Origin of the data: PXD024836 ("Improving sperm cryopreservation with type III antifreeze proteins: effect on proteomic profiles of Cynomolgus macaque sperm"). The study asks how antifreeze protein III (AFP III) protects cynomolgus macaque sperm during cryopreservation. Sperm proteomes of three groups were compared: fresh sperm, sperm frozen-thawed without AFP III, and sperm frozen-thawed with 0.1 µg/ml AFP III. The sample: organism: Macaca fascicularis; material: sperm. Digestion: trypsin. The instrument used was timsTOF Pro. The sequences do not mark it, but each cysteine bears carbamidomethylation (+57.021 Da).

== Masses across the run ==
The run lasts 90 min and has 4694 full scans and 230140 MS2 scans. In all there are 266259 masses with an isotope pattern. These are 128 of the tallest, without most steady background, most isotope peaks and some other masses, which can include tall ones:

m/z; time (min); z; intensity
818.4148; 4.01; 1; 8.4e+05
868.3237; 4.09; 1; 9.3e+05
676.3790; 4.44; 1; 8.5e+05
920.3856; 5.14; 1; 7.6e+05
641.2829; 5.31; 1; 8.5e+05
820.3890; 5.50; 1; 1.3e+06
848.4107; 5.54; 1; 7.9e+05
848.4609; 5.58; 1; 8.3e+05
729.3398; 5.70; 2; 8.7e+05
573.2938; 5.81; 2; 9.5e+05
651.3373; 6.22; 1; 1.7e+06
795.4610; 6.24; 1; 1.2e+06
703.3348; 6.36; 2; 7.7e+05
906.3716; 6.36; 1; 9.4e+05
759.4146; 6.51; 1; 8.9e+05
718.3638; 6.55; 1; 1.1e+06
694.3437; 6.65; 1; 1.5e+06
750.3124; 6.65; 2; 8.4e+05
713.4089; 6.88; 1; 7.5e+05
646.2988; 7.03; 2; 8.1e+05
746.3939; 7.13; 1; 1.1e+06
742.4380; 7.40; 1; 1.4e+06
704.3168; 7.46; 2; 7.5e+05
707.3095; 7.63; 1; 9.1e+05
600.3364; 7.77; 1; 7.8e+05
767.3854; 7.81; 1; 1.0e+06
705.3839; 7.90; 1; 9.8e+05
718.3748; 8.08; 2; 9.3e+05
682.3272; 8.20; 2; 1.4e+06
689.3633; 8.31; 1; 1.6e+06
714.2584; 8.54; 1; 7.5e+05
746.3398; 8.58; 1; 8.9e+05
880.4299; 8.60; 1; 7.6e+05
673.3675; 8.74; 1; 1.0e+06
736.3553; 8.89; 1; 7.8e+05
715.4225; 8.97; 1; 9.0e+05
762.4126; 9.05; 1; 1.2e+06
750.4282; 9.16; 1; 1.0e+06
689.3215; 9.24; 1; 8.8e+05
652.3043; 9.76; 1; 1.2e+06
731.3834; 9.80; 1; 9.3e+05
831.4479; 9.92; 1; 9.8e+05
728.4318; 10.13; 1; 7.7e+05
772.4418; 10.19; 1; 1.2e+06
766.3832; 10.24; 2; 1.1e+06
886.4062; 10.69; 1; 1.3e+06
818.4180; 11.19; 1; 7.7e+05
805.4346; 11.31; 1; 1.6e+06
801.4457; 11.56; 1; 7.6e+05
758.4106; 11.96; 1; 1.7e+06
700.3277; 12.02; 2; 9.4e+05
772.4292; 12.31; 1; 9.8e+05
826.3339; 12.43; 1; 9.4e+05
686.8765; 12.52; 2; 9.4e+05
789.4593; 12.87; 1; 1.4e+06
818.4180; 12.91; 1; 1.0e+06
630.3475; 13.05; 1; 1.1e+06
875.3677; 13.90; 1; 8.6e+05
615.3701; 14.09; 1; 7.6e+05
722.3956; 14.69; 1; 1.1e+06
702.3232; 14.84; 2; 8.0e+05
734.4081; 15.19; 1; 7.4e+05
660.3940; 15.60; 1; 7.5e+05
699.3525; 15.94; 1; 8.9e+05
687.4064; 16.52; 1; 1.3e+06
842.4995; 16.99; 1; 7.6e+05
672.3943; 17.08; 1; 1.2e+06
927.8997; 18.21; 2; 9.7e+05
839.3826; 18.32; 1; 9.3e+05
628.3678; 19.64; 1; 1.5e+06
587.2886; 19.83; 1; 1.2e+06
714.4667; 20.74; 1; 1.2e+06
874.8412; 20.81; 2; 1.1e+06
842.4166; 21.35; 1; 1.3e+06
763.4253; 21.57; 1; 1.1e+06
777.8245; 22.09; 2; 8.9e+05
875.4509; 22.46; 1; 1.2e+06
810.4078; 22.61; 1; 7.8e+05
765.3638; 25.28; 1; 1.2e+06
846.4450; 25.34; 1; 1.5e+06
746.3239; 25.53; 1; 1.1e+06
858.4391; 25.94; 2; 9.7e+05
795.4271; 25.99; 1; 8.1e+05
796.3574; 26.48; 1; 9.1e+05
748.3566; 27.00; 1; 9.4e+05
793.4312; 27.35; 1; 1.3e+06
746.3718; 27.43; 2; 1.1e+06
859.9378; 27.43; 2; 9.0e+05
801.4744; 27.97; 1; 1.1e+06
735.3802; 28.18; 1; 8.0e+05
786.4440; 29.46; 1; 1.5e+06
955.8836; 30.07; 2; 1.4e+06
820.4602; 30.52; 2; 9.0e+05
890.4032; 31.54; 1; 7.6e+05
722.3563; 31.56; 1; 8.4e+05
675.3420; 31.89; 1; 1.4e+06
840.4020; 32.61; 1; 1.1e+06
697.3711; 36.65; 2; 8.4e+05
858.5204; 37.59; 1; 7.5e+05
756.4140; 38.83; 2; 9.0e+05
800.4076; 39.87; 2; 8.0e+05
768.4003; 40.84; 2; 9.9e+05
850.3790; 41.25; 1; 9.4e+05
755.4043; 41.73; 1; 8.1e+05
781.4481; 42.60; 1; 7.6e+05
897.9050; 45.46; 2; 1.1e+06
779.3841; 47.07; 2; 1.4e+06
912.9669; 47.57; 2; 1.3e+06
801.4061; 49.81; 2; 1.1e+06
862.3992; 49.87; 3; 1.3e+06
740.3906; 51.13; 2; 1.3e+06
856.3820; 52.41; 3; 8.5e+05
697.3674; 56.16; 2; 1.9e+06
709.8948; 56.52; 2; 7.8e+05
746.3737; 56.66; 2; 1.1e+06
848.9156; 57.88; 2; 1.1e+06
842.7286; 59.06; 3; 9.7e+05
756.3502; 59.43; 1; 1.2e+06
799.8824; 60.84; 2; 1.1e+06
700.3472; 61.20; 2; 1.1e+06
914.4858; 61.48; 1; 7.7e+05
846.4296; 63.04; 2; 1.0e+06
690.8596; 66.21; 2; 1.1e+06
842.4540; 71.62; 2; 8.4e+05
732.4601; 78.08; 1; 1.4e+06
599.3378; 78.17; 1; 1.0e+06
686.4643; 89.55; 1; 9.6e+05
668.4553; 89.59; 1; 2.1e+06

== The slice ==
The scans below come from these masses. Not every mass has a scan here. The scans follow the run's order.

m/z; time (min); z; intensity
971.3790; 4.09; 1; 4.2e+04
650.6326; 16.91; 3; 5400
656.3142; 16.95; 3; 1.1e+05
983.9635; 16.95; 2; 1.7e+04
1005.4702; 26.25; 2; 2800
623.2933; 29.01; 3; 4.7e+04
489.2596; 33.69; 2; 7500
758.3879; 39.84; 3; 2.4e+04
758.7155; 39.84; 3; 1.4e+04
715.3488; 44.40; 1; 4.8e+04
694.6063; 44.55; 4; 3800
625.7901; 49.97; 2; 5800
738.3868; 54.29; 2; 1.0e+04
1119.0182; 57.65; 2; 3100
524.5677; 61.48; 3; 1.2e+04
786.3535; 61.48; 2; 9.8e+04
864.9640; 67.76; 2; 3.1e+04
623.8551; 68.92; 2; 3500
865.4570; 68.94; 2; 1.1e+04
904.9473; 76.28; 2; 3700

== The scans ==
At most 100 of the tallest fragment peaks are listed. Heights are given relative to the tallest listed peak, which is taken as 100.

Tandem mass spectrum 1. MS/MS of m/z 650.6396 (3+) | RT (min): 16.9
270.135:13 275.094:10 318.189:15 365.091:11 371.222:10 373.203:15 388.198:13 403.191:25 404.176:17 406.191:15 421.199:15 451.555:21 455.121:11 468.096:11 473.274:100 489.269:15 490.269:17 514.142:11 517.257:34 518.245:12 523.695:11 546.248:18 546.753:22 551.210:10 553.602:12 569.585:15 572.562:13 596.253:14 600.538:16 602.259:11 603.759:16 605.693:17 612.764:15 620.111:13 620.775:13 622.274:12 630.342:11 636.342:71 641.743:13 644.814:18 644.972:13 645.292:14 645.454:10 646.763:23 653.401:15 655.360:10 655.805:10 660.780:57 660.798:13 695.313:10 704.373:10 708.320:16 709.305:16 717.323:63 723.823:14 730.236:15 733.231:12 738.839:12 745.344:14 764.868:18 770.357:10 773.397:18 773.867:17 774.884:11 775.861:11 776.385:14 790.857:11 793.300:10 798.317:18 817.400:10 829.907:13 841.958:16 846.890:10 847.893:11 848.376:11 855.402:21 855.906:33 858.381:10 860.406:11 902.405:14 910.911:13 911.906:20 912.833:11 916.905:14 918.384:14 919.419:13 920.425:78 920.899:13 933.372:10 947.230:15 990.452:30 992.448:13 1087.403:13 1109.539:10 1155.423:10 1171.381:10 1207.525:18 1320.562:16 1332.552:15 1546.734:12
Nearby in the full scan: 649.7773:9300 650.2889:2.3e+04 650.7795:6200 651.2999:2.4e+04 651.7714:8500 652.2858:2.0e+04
Call: unknown

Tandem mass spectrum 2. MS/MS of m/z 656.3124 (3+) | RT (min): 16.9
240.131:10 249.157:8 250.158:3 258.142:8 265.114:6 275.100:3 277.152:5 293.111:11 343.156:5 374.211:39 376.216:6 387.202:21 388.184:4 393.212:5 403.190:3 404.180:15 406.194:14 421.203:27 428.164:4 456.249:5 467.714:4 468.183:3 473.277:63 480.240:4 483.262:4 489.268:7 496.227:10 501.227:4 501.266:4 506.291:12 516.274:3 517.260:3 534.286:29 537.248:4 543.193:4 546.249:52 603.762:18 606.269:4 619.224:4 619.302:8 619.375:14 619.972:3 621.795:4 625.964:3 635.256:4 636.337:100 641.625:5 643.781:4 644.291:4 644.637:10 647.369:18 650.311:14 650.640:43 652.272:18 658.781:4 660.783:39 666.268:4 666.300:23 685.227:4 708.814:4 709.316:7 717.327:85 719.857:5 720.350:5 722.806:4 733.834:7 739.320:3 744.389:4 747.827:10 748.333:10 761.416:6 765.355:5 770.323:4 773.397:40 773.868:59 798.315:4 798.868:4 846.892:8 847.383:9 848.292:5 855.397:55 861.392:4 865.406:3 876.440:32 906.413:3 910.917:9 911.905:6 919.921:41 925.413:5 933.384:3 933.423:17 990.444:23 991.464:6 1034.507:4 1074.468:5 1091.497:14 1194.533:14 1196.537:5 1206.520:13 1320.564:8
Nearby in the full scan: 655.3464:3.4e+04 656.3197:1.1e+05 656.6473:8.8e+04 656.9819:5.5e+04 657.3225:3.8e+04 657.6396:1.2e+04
Call: KEYILNDTGCHYVGAAR, probability 0.99
Ions assigned:
- 240.13: b2-H2O+
- 249.16: int(YI-CO)
- 258.14: b2+
- 265.11: int(EY-CO)
- 275.10: int(EY-H2O)
- 277.15: int(YI)
- 293.11: int(EY)
- 343.16: int(LND)
- 374.21: y4+
- 387.20: y7++
- 388.18: int(EYI-H2O)
- 393.21: a3+
- 403.19: b3-H2O+
- 404.18: b3-NH3+
- 406.19: int(EYI)
- 421.20: b3+
- 456.25: y5-NH3+
- 473.28: y5+
- 480.24: b8-H2O++
- 506.29: a4+
- 516.27: b4-H2O+
- 517.26: b4-NH3+
- 534.29: b4+
- 537.25: y10-H2O++
- 546.25: y10++
- 603.76: y11++
- 619.38: a5+
- 636.34: y6+
- 647.37: b5+
- 650.31: precursor-H2O+++
- 650.64: precursor-NH3+++
- 652.27: y12-NH3++
- 660.78: y12++
- 666.30: b11++
- 708.81: y13-NH3++
- 717.33: y13++
- 739.32: b12-NH3++
- 744.39: b6-NH3+
- 747.83: b12++
- 748.33: b12++ isotope
- 761.42: b6+
- 765.36: y14-NH3++
- 773.40: y7+
- 773.87: y14++
- 846.89: y15-NH3++
- 855.40: y15++
- 861.39: b15++
- 876.44: b7+
- 910.92: y16-H2O++
- 919.92: y16++
- 933.42: y8+
- 990.44: y9+
- 1034.51: b9+
- 1074.47: y10-NH3+
- 1091.50: y10+
- 1194.53: b10+
- 1206.52: y11+
- 1320.56: y12+

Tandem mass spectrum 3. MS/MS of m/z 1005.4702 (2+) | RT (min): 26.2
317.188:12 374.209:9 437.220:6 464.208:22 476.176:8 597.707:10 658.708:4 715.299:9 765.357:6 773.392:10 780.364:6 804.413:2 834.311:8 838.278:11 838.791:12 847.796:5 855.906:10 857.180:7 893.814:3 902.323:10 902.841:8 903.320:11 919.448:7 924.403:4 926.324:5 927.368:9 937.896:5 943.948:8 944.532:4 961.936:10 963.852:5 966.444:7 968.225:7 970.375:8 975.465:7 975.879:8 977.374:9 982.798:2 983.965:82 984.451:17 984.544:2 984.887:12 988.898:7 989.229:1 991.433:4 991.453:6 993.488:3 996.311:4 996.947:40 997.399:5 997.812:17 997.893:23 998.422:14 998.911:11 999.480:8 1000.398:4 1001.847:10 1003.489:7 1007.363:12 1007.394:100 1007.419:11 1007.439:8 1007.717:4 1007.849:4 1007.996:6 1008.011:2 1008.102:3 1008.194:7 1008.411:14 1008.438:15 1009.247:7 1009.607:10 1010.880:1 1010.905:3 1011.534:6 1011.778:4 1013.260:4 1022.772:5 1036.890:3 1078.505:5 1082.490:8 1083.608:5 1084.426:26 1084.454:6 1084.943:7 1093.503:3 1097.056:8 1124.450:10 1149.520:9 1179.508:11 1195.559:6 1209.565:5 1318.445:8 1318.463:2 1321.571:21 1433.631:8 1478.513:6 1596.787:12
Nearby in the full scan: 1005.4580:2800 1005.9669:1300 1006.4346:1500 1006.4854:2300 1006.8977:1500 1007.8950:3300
Call: K[+43.0058]EYILNDTGCHYVGAAR, probability 0.35
Ions assigned:
- 317.19: y3+
- 374.21: y4+
- 464.21: b3+
- 765.36: y14-NH3++
- 773.39: y7+
- 804.41: b6+
- 996.95: precursor-NH3++
- 1433.63: y13+

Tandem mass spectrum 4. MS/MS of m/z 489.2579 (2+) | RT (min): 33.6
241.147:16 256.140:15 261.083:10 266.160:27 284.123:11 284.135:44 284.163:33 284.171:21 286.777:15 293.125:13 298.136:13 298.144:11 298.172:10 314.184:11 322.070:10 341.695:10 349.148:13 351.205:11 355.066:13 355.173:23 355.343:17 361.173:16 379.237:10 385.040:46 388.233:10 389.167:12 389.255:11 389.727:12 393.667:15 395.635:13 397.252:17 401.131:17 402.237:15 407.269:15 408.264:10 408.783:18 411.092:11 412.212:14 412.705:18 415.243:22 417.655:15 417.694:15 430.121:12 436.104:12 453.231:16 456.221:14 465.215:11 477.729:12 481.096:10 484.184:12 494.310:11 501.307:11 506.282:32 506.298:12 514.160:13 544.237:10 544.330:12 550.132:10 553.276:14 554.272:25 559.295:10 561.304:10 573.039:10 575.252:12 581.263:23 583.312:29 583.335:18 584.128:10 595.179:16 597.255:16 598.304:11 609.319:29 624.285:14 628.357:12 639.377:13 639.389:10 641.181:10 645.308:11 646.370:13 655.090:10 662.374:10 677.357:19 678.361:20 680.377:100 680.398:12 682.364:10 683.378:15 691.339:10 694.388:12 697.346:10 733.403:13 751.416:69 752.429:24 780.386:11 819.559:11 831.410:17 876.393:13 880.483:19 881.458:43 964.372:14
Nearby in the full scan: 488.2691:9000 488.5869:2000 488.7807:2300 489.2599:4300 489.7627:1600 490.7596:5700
Call: PEAPWIHK, probability 0.90
Ions assigned:
- 266.16: y2-H2O+
- 284.17: y2+
- 298.14: b3+
- 397.25: y3+
- 553.28: a5+
- 581.26: b5+
- 583.34: y4+
- 680.40: y5+
- 751.42: y6+
- 831.41: b7+
- 880.48: y7+

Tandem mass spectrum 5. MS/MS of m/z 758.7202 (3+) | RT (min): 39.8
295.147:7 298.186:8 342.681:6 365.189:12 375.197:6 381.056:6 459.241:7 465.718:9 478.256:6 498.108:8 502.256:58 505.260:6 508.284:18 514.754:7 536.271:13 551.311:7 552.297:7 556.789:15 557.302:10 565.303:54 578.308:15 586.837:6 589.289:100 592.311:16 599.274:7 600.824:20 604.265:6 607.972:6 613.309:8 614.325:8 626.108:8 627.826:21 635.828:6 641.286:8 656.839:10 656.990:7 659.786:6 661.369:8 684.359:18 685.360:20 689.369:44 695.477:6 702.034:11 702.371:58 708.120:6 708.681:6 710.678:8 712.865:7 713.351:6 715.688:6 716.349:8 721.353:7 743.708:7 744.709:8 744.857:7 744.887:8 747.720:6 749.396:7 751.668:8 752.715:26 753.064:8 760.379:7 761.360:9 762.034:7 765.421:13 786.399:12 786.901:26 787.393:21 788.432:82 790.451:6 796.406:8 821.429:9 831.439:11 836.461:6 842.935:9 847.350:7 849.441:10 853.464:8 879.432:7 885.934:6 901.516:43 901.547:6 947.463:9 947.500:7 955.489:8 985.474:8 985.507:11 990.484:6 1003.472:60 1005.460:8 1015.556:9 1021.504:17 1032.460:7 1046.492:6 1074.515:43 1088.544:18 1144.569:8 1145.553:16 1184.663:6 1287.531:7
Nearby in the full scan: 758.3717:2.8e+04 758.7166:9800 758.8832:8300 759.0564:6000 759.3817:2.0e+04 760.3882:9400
Call: VAGHPNIVINNAAGN[-17.0265]FISPTER, probability 0.75
Ions assigned:
- 295.15: y5++
- 342.68: y6-H2O++
- 365.19: b4+
- 502.26: y4+
- 508.28: b10++
- 556.79: b11-NH3++
- 565.30: b11++
- 589.29: y5+
- 592.31: b12-NH3++
- 600.82: b12++
- 627.83: b13-NH3++
- 661.37: a7+
- 684.36: y6-H2O+
- 689.37: b7+
- 702.37: y6+
- 713.35: b15++
- 752.72: precursor-H2O+++
- 786.90: b16++
- 788.43: b8+
- 831.44: y7-H2O+
- 849.44: y7+
- 901.52: b9+
- 955.49: y18++
- 985.47: y9-H2O+
- 1003.47: y9+
- 1015.56: b10+
- 1074.52: y10+
- 1145.55: y11+

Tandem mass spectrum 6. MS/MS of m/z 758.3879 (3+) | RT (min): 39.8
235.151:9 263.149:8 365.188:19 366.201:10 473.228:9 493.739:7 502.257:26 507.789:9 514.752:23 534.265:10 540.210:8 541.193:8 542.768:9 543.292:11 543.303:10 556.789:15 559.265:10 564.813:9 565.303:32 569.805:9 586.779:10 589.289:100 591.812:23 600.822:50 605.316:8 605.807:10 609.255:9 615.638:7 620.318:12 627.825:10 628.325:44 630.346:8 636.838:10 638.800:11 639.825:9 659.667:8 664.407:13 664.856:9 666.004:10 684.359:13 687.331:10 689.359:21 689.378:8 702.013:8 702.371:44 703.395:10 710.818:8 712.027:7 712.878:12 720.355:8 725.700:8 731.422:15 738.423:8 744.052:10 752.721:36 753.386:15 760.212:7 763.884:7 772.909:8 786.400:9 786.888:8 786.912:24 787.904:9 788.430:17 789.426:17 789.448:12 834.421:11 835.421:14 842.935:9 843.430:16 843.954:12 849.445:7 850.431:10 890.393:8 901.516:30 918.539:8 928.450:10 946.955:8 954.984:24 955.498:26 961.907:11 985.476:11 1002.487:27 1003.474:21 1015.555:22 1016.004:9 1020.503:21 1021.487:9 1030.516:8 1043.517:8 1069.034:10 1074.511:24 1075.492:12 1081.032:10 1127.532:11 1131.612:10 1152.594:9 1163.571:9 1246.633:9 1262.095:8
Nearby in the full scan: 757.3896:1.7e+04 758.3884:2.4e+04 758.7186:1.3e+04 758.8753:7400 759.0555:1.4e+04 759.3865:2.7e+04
Call: no reliable match

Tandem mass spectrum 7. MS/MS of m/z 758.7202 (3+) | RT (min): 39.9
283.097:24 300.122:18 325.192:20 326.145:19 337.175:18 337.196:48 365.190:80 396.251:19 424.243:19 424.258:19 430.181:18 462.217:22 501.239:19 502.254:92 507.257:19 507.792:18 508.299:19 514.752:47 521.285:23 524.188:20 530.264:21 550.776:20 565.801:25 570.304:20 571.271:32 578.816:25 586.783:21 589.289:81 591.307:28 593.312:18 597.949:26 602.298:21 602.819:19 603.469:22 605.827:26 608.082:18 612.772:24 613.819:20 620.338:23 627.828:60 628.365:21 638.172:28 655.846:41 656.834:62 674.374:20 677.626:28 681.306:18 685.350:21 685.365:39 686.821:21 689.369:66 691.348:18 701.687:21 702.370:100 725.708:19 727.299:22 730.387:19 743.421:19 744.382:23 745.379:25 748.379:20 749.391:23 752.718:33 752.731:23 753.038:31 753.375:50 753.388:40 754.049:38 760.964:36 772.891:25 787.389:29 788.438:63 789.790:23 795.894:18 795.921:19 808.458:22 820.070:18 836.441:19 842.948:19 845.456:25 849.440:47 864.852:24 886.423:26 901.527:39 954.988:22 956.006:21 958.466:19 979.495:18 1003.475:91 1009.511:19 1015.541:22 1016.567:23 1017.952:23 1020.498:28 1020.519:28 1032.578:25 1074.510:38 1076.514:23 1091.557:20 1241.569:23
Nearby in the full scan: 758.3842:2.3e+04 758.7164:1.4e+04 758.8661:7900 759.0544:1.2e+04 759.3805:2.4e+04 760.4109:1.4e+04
Call: none found

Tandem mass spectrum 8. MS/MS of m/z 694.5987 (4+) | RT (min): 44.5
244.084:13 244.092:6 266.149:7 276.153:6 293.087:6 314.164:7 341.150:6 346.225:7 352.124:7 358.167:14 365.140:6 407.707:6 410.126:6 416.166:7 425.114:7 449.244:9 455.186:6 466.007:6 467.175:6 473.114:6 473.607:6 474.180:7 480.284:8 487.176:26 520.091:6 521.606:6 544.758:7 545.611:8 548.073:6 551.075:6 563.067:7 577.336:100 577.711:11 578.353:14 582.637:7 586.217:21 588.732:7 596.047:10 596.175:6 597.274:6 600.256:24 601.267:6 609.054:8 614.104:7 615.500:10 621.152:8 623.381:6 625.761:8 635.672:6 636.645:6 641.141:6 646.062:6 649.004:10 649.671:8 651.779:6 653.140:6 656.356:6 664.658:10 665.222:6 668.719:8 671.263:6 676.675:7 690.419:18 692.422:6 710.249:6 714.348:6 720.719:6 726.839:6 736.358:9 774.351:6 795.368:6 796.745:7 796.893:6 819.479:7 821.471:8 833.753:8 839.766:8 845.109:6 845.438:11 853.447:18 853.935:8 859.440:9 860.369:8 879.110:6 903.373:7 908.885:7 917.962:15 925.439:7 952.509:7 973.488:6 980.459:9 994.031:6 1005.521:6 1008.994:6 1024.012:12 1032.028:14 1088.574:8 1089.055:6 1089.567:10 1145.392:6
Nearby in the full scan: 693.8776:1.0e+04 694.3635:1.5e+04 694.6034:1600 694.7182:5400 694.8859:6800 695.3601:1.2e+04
Call: DQQDIITQQLNRPENYELPPVHK, probability 0.90
Ions assigned:
- 244.09: b2+
- 358.17: int(TQQ)
- 480.28: y4+
- 487.18: b4+
- 577.34: y5+
- 600.26: b5+
- 690.42: y6+
- 796.89: y13++
- 819.48: y7+
- 853.45: y14++
- 925.44: b8-NH3+
- 1032.03: y17++
- 1088.57: y18++

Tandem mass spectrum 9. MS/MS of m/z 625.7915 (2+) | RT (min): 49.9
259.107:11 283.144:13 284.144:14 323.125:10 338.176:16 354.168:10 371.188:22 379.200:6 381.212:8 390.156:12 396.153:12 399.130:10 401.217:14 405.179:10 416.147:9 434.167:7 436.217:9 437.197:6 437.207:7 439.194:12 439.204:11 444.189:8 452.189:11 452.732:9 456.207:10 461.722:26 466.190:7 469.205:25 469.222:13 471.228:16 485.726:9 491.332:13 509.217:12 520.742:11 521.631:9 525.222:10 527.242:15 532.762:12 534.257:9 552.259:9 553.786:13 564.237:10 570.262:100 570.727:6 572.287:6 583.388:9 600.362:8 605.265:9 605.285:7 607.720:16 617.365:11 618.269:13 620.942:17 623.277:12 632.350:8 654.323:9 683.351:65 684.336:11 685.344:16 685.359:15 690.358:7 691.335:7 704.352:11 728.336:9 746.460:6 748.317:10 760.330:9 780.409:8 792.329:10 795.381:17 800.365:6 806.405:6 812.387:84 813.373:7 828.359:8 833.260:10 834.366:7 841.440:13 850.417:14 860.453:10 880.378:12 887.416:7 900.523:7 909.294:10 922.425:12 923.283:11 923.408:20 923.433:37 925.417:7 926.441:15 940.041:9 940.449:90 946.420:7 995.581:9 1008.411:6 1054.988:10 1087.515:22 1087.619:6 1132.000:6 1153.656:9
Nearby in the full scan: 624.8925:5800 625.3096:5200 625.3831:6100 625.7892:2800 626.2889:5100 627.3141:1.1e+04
Call: YFQELTMYR, probability 0.99
Ions assigned:
- 283.14: a2+
- 338.18: y2+
- 371.19: int(QEL)
- 396.15: int(TMY)
- 439.19: b3+
- 452.19: y3-NH3+
- 461.72: y7-H2O++
- 469.22: y3+
- 552.26: y4-H2O+
- 570.26: y4+
- 683.35: y5+
- 795.38: y6-NH3+
- 812.39: y6+
- 922.43: y7-H2O+
- 923.43: y7-NH3+
- 940.45: y7+
- 1087.52: y8+

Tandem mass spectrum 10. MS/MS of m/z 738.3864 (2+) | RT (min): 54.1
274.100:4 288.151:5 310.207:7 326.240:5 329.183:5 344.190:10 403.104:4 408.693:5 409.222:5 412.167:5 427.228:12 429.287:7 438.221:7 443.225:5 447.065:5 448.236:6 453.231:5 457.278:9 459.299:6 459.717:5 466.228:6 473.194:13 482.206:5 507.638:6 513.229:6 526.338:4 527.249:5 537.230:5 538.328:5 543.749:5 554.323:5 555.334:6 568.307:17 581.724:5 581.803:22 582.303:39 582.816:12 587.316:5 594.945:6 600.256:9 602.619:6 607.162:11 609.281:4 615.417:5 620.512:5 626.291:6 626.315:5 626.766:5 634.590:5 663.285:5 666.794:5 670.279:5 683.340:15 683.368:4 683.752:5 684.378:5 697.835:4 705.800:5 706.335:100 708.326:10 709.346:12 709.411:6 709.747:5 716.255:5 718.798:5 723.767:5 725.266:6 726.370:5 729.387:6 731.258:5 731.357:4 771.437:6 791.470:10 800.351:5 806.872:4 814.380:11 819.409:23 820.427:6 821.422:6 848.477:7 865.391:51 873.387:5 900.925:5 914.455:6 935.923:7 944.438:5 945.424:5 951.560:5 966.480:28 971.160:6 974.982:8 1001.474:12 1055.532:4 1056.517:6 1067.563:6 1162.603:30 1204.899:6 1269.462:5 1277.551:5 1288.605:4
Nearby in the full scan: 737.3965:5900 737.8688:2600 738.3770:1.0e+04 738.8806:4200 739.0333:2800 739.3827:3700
Call: ALEPVFLPPYDSK, probability 0.90
Ions assigned:
- 344.19: int(PVF)
- 457.28: int(PVFL)
- 473.19: int(PPYD)
- 554.32: int(PVFLP)
- 581.80: y10++
- 609.28: y5+
- 706.34: y6+
- 729.39: precursor-H2O++
- 819.41: y7+
- 966.48: y8+
- 1162.60: y10+

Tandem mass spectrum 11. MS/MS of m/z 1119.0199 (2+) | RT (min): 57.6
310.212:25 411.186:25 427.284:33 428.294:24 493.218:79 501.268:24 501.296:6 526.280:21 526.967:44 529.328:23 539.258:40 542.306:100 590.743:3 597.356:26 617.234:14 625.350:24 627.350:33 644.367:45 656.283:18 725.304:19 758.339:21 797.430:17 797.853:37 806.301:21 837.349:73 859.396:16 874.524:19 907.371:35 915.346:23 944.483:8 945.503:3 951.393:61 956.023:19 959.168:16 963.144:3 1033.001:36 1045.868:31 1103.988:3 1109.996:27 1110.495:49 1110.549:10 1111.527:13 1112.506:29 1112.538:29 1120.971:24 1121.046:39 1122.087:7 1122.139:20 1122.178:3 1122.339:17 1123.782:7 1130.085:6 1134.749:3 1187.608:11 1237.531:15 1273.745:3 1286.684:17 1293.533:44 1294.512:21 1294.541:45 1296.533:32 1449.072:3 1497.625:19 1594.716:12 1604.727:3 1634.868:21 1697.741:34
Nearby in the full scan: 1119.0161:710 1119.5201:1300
Call: LTIVDTPGFGDAVNNTECWK, probability 0.90
Ions assigned:
- 310.21: b3-H2O+
- 427.28: b4+
- 493.22: y3+
- 542.31: b5+
- 625.35: b6-H2O+
- 797.43: b8+
- 797.85: y14++
- 837.35: y6+
- 944.48: b9+
- 951.39: y7+
- 1110.00: precursor-H2O++
- 1110.50: precursor-NH3++
- 1187.61: b12+
- 1286.68: b13+
- 1293.53: y11+
- 1294.54: y11+ isotope
- 1497.63: y13+
- 1594.72: y14+

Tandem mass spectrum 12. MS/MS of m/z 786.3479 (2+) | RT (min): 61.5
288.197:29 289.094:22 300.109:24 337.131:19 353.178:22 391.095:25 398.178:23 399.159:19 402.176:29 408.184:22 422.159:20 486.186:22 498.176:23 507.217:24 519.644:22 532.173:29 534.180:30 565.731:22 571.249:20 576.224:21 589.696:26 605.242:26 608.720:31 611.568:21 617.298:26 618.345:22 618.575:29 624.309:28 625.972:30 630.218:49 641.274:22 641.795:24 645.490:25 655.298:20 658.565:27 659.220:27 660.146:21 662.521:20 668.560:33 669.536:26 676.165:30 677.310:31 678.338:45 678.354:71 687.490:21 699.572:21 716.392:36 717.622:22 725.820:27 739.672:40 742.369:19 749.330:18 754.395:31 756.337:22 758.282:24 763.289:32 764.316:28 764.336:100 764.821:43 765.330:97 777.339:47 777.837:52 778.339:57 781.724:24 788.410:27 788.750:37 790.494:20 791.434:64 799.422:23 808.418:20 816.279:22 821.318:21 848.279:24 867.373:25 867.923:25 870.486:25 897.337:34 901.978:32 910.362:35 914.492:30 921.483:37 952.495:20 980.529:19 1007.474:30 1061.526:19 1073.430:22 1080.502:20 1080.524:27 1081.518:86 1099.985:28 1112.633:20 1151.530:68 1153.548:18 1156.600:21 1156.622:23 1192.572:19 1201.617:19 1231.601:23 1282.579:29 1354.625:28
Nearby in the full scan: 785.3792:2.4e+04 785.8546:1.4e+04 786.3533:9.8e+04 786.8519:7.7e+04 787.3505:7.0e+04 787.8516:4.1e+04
Call: MSAMACEIFNELR, probability 0.90
Ions assigned:
- 288.20: y2+
- 641.80: y10++
- 677.31: y11++
- 678.35: y5+
- 777.34: precursor-H2O++
- 777.84: precursor-NH3++
- 778.34: precursor-NH3++ isotope
- 791.43: y6+
- 1080.52: y8+
- 1151.53: y9+
- 1282.58: y10+

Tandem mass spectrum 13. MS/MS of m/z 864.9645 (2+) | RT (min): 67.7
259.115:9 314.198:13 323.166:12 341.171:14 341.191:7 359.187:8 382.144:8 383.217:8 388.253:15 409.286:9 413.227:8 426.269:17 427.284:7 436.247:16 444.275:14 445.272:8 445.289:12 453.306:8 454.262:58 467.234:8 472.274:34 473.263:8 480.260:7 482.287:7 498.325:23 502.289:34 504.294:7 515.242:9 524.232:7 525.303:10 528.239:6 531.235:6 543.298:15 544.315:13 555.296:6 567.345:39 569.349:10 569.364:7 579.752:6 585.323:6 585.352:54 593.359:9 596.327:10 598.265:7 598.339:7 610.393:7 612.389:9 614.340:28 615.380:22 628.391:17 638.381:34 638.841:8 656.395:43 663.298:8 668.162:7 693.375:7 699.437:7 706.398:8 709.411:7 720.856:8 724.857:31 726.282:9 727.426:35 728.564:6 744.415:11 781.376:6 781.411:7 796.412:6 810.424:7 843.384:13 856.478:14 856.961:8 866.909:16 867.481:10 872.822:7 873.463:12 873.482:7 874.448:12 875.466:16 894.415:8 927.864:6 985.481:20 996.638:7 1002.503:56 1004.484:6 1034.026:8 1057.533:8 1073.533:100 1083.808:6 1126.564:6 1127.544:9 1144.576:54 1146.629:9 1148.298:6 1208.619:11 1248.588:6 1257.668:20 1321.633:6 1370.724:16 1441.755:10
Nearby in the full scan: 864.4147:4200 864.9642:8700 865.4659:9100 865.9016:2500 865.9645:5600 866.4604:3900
Call: SAISLLAAEEEINQLK, probability 0.99
Ions assigned:
- 359.19: b4+
- 388.25: y3+
- 454.26: b5-H2O+
- 472.27: b5+
- 502.29: y4+
- 567.35: b6-H2O+
- 585.35: b6+
- 615.38: y5+
- 638.38: b7-H2O+
- 656.40: b7+
- 699.44: a8+
- 709.41: b8-H2O+
- 727.43: b8+
- 744.42: y6+
- 856.48: b9+
- 873.46: y7+
- 985.48: y8-NH3+
- 1002.50: y8+
- 1073.53: y9+
- 1126.56: y10-H2O+
- 1127.54: y10-NH3+
- 1144.58: y10+
- 1257.67: y11+
- 1370.72: y12+

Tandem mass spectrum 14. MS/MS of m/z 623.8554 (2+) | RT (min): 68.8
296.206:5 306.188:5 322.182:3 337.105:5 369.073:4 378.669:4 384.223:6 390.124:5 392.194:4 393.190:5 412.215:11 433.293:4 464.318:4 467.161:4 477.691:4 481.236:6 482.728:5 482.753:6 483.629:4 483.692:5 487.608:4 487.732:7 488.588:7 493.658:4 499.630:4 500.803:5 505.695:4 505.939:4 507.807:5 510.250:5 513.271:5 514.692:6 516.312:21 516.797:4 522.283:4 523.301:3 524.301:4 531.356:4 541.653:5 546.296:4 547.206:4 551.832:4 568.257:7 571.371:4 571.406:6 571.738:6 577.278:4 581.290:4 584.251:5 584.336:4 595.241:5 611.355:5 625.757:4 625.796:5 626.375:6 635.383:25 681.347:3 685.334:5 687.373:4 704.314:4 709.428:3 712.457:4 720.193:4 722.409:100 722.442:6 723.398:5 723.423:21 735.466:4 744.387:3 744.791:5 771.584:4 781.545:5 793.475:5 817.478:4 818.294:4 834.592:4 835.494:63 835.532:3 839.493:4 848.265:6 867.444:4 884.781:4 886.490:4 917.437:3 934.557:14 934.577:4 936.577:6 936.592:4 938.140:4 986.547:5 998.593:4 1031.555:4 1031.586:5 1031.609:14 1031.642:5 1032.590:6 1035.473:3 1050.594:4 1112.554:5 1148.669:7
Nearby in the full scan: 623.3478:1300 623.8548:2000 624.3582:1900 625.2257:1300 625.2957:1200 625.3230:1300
Call: SGAPVLSLLSFR, probability 0.99
Ions assigned:
- 322.18: y2+
- 384.22: a5+
- 392.19: y3-NH3+
- 412.22: b5+
- 507.81: y9-NH3++
- 516.31: y9++
- 551.83: y10++
- 635.38: y5+
- 722.41: y6+
- 817.48: y7-H2O+
- 835.49: y7+
- 934.58: y8+
- 1031.61: y9+

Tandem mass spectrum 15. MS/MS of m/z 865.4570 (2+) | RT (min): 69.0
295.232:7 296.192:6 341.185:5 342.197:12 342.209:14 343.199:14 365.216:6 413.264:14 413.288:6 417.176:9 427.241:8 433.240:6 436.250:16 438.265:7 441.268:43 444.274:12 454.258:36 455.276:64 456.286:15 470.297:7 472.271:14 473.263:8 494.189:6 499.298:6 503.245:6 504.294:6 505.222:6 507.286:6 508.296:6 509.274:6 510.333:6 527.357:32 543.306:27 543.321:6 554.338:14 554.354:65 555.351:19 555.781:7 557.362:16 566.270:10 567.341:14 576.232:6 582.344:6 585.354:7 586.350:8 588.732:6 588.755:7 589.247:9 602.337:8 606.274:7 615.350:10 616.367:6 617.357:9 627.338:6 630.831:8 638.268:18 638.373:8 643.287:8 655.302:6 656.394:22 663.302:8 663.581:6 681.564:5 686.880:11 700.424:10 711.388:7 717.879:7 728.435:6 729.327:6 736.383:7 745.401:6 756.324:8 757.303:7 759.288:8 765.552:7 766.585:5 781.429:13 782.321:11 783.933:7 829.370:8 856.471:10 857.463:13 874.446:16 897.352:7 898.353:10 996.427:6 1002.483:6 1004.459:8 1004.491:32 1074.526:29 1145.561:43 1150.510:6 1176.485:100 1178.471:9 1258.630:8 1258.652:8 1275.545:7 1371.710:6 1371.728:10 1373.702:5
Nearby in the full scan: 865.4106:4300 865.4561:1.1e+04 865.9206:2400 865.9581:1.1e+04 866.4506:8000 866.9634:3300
Compared with scan 13, this peptide measures about 0.98 Da heavier. The peaks in common include scan 13's b5+, b6+, b7+ and b9+. Shifted by that mass: that scan's y5+ to 616.37, y6+ to 745.40, y7+ to 874.45, y9+ to 1074.53, y10+ to 1145.56.
Call: SAISLLAAEEEIN[+0.9840]QLK, probability 0.60 or SAISLLAAEEEINQ[+0.9840]LK, probability 0.25
These differ only in where the modification sits.
Ions assigned, assuming the first:
- 472.27: b5+
- 557.36: a6+
- 567.34: b6-H2O+
- 585.35: b6+
- 616.37: y5+
- 656.39: b7+
- 745.40: y6+
- 856.47: b9+
- 874.45: y7+
- 1074.53: y9+
- 1145.56: y10+
- 1258.65: y11+
- 1371.73: y12+

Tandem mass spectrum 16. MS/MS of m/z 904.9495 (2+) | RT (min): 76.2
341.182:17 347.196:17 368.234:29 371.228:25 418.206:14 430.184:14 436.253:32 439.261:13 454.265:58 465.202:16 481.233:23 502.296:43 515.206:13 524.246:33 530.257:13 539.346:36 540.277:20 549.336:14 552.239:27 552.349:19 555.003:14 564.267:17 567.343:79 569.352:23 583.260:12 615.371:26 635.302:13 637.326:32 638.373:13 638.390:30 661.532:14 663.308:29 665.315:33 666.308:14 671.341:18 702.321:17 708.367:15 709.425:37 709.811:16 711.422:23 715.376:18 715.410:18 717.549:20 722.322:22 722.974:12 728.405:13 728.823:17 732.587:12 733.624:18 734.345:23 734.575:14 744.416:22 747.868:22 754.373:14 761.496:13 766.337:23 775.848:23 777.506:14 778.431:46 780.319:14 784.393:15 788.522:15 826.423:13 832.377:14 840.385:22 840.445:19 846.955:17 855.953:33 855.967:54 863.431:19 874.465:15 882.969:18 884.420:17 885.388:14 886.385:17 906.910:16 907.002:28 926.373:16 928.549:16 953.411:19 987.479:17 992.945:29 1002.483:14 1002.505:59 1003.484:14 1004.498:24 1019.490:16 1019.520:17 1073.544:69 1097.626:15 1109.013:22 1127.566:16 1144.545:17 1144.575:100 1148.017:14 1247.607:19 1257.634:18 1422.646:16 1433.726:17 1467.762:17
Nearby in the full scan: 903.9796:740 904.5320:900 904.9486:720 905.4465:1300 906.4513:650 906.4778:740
Compared with scan 13, this peptide measures about 79.97 Da heavier. Recurring here: that scan's y4+, y5+, y6+, y8+, y9+ and y10+. Moved by the same mass: scan 13's b5+ to 552.24, b6+ to 665.32.
Call: SAIS[+79.9663]LLAAEEEINQLK, probability 0.65 or S[+79.9663]AISLLAAEEEINQLK, probability 0.30
These differ only in where the modification sits.
Ions assigned, assuming the first:
- 341.18: b4-H3PO4+
- 371.23: y3-NH3+
- 454.27: b5-H3PO4+
- 502.30: y4+
- 524.25: a5+
- 552.24: b5+
- 564.27: y10-NH3++
- 567.34: b6-H3PO4+
- 615.37: y5+
- 637.33: a6+
- 638.39: b7-H3PO4+
- 665.32: b6+
- 709.43: b8-H3PO4+
- 744.42: y6+
- 855.97: precursor-H3PO4++
- 1002.51: y8+
- 1073.54: y9+
- 1127.57: y10-NH3+
- 1144.58: y10+
- 1257.63: y11+

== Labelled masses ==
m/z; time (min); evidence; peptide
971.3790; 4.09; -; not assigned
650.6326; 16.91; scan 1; not assigned
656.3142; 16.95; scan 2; KEYILNDTGCHYVGAAR
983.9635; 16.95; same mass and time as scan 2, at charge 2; KEYILNDTGCHYVGAAR
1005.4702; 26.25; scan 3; K[+43.0058]EYILNDTGCHYVGAAR (only a guess)
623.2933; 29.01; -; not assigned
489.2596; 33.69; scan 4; PEAPWIHK
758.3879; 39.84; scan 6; not assigned
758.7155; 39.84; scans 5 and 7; VAGHPNIVINNAAGN[-17.0265]FISPTER (uncertain)
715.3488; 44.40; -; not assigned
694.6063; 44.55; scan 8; DQQDIITQQLNRPENYELPPVHK
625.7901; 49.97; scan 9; YFQELTMYR
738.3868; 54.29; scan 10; ALEPVFLPPYDSK
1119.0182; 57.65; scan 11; LTIVDTPGFGDAVNNTECWK
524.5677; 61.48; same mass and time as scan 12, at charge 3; MSAMACEIFNELR
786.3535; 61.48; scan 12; MSAMACEIFNELR
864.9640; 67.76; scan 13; SAISLLAAEEEINQLK
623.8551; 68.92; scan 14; SGAPVLSLLSFR
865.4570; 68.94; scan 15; SAISLLAAEEEIN[+0.9840]QLK (site uncertain)
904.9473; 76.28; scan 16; SAIS[+79.9663]LLAAEEEINQLK (site uncertain)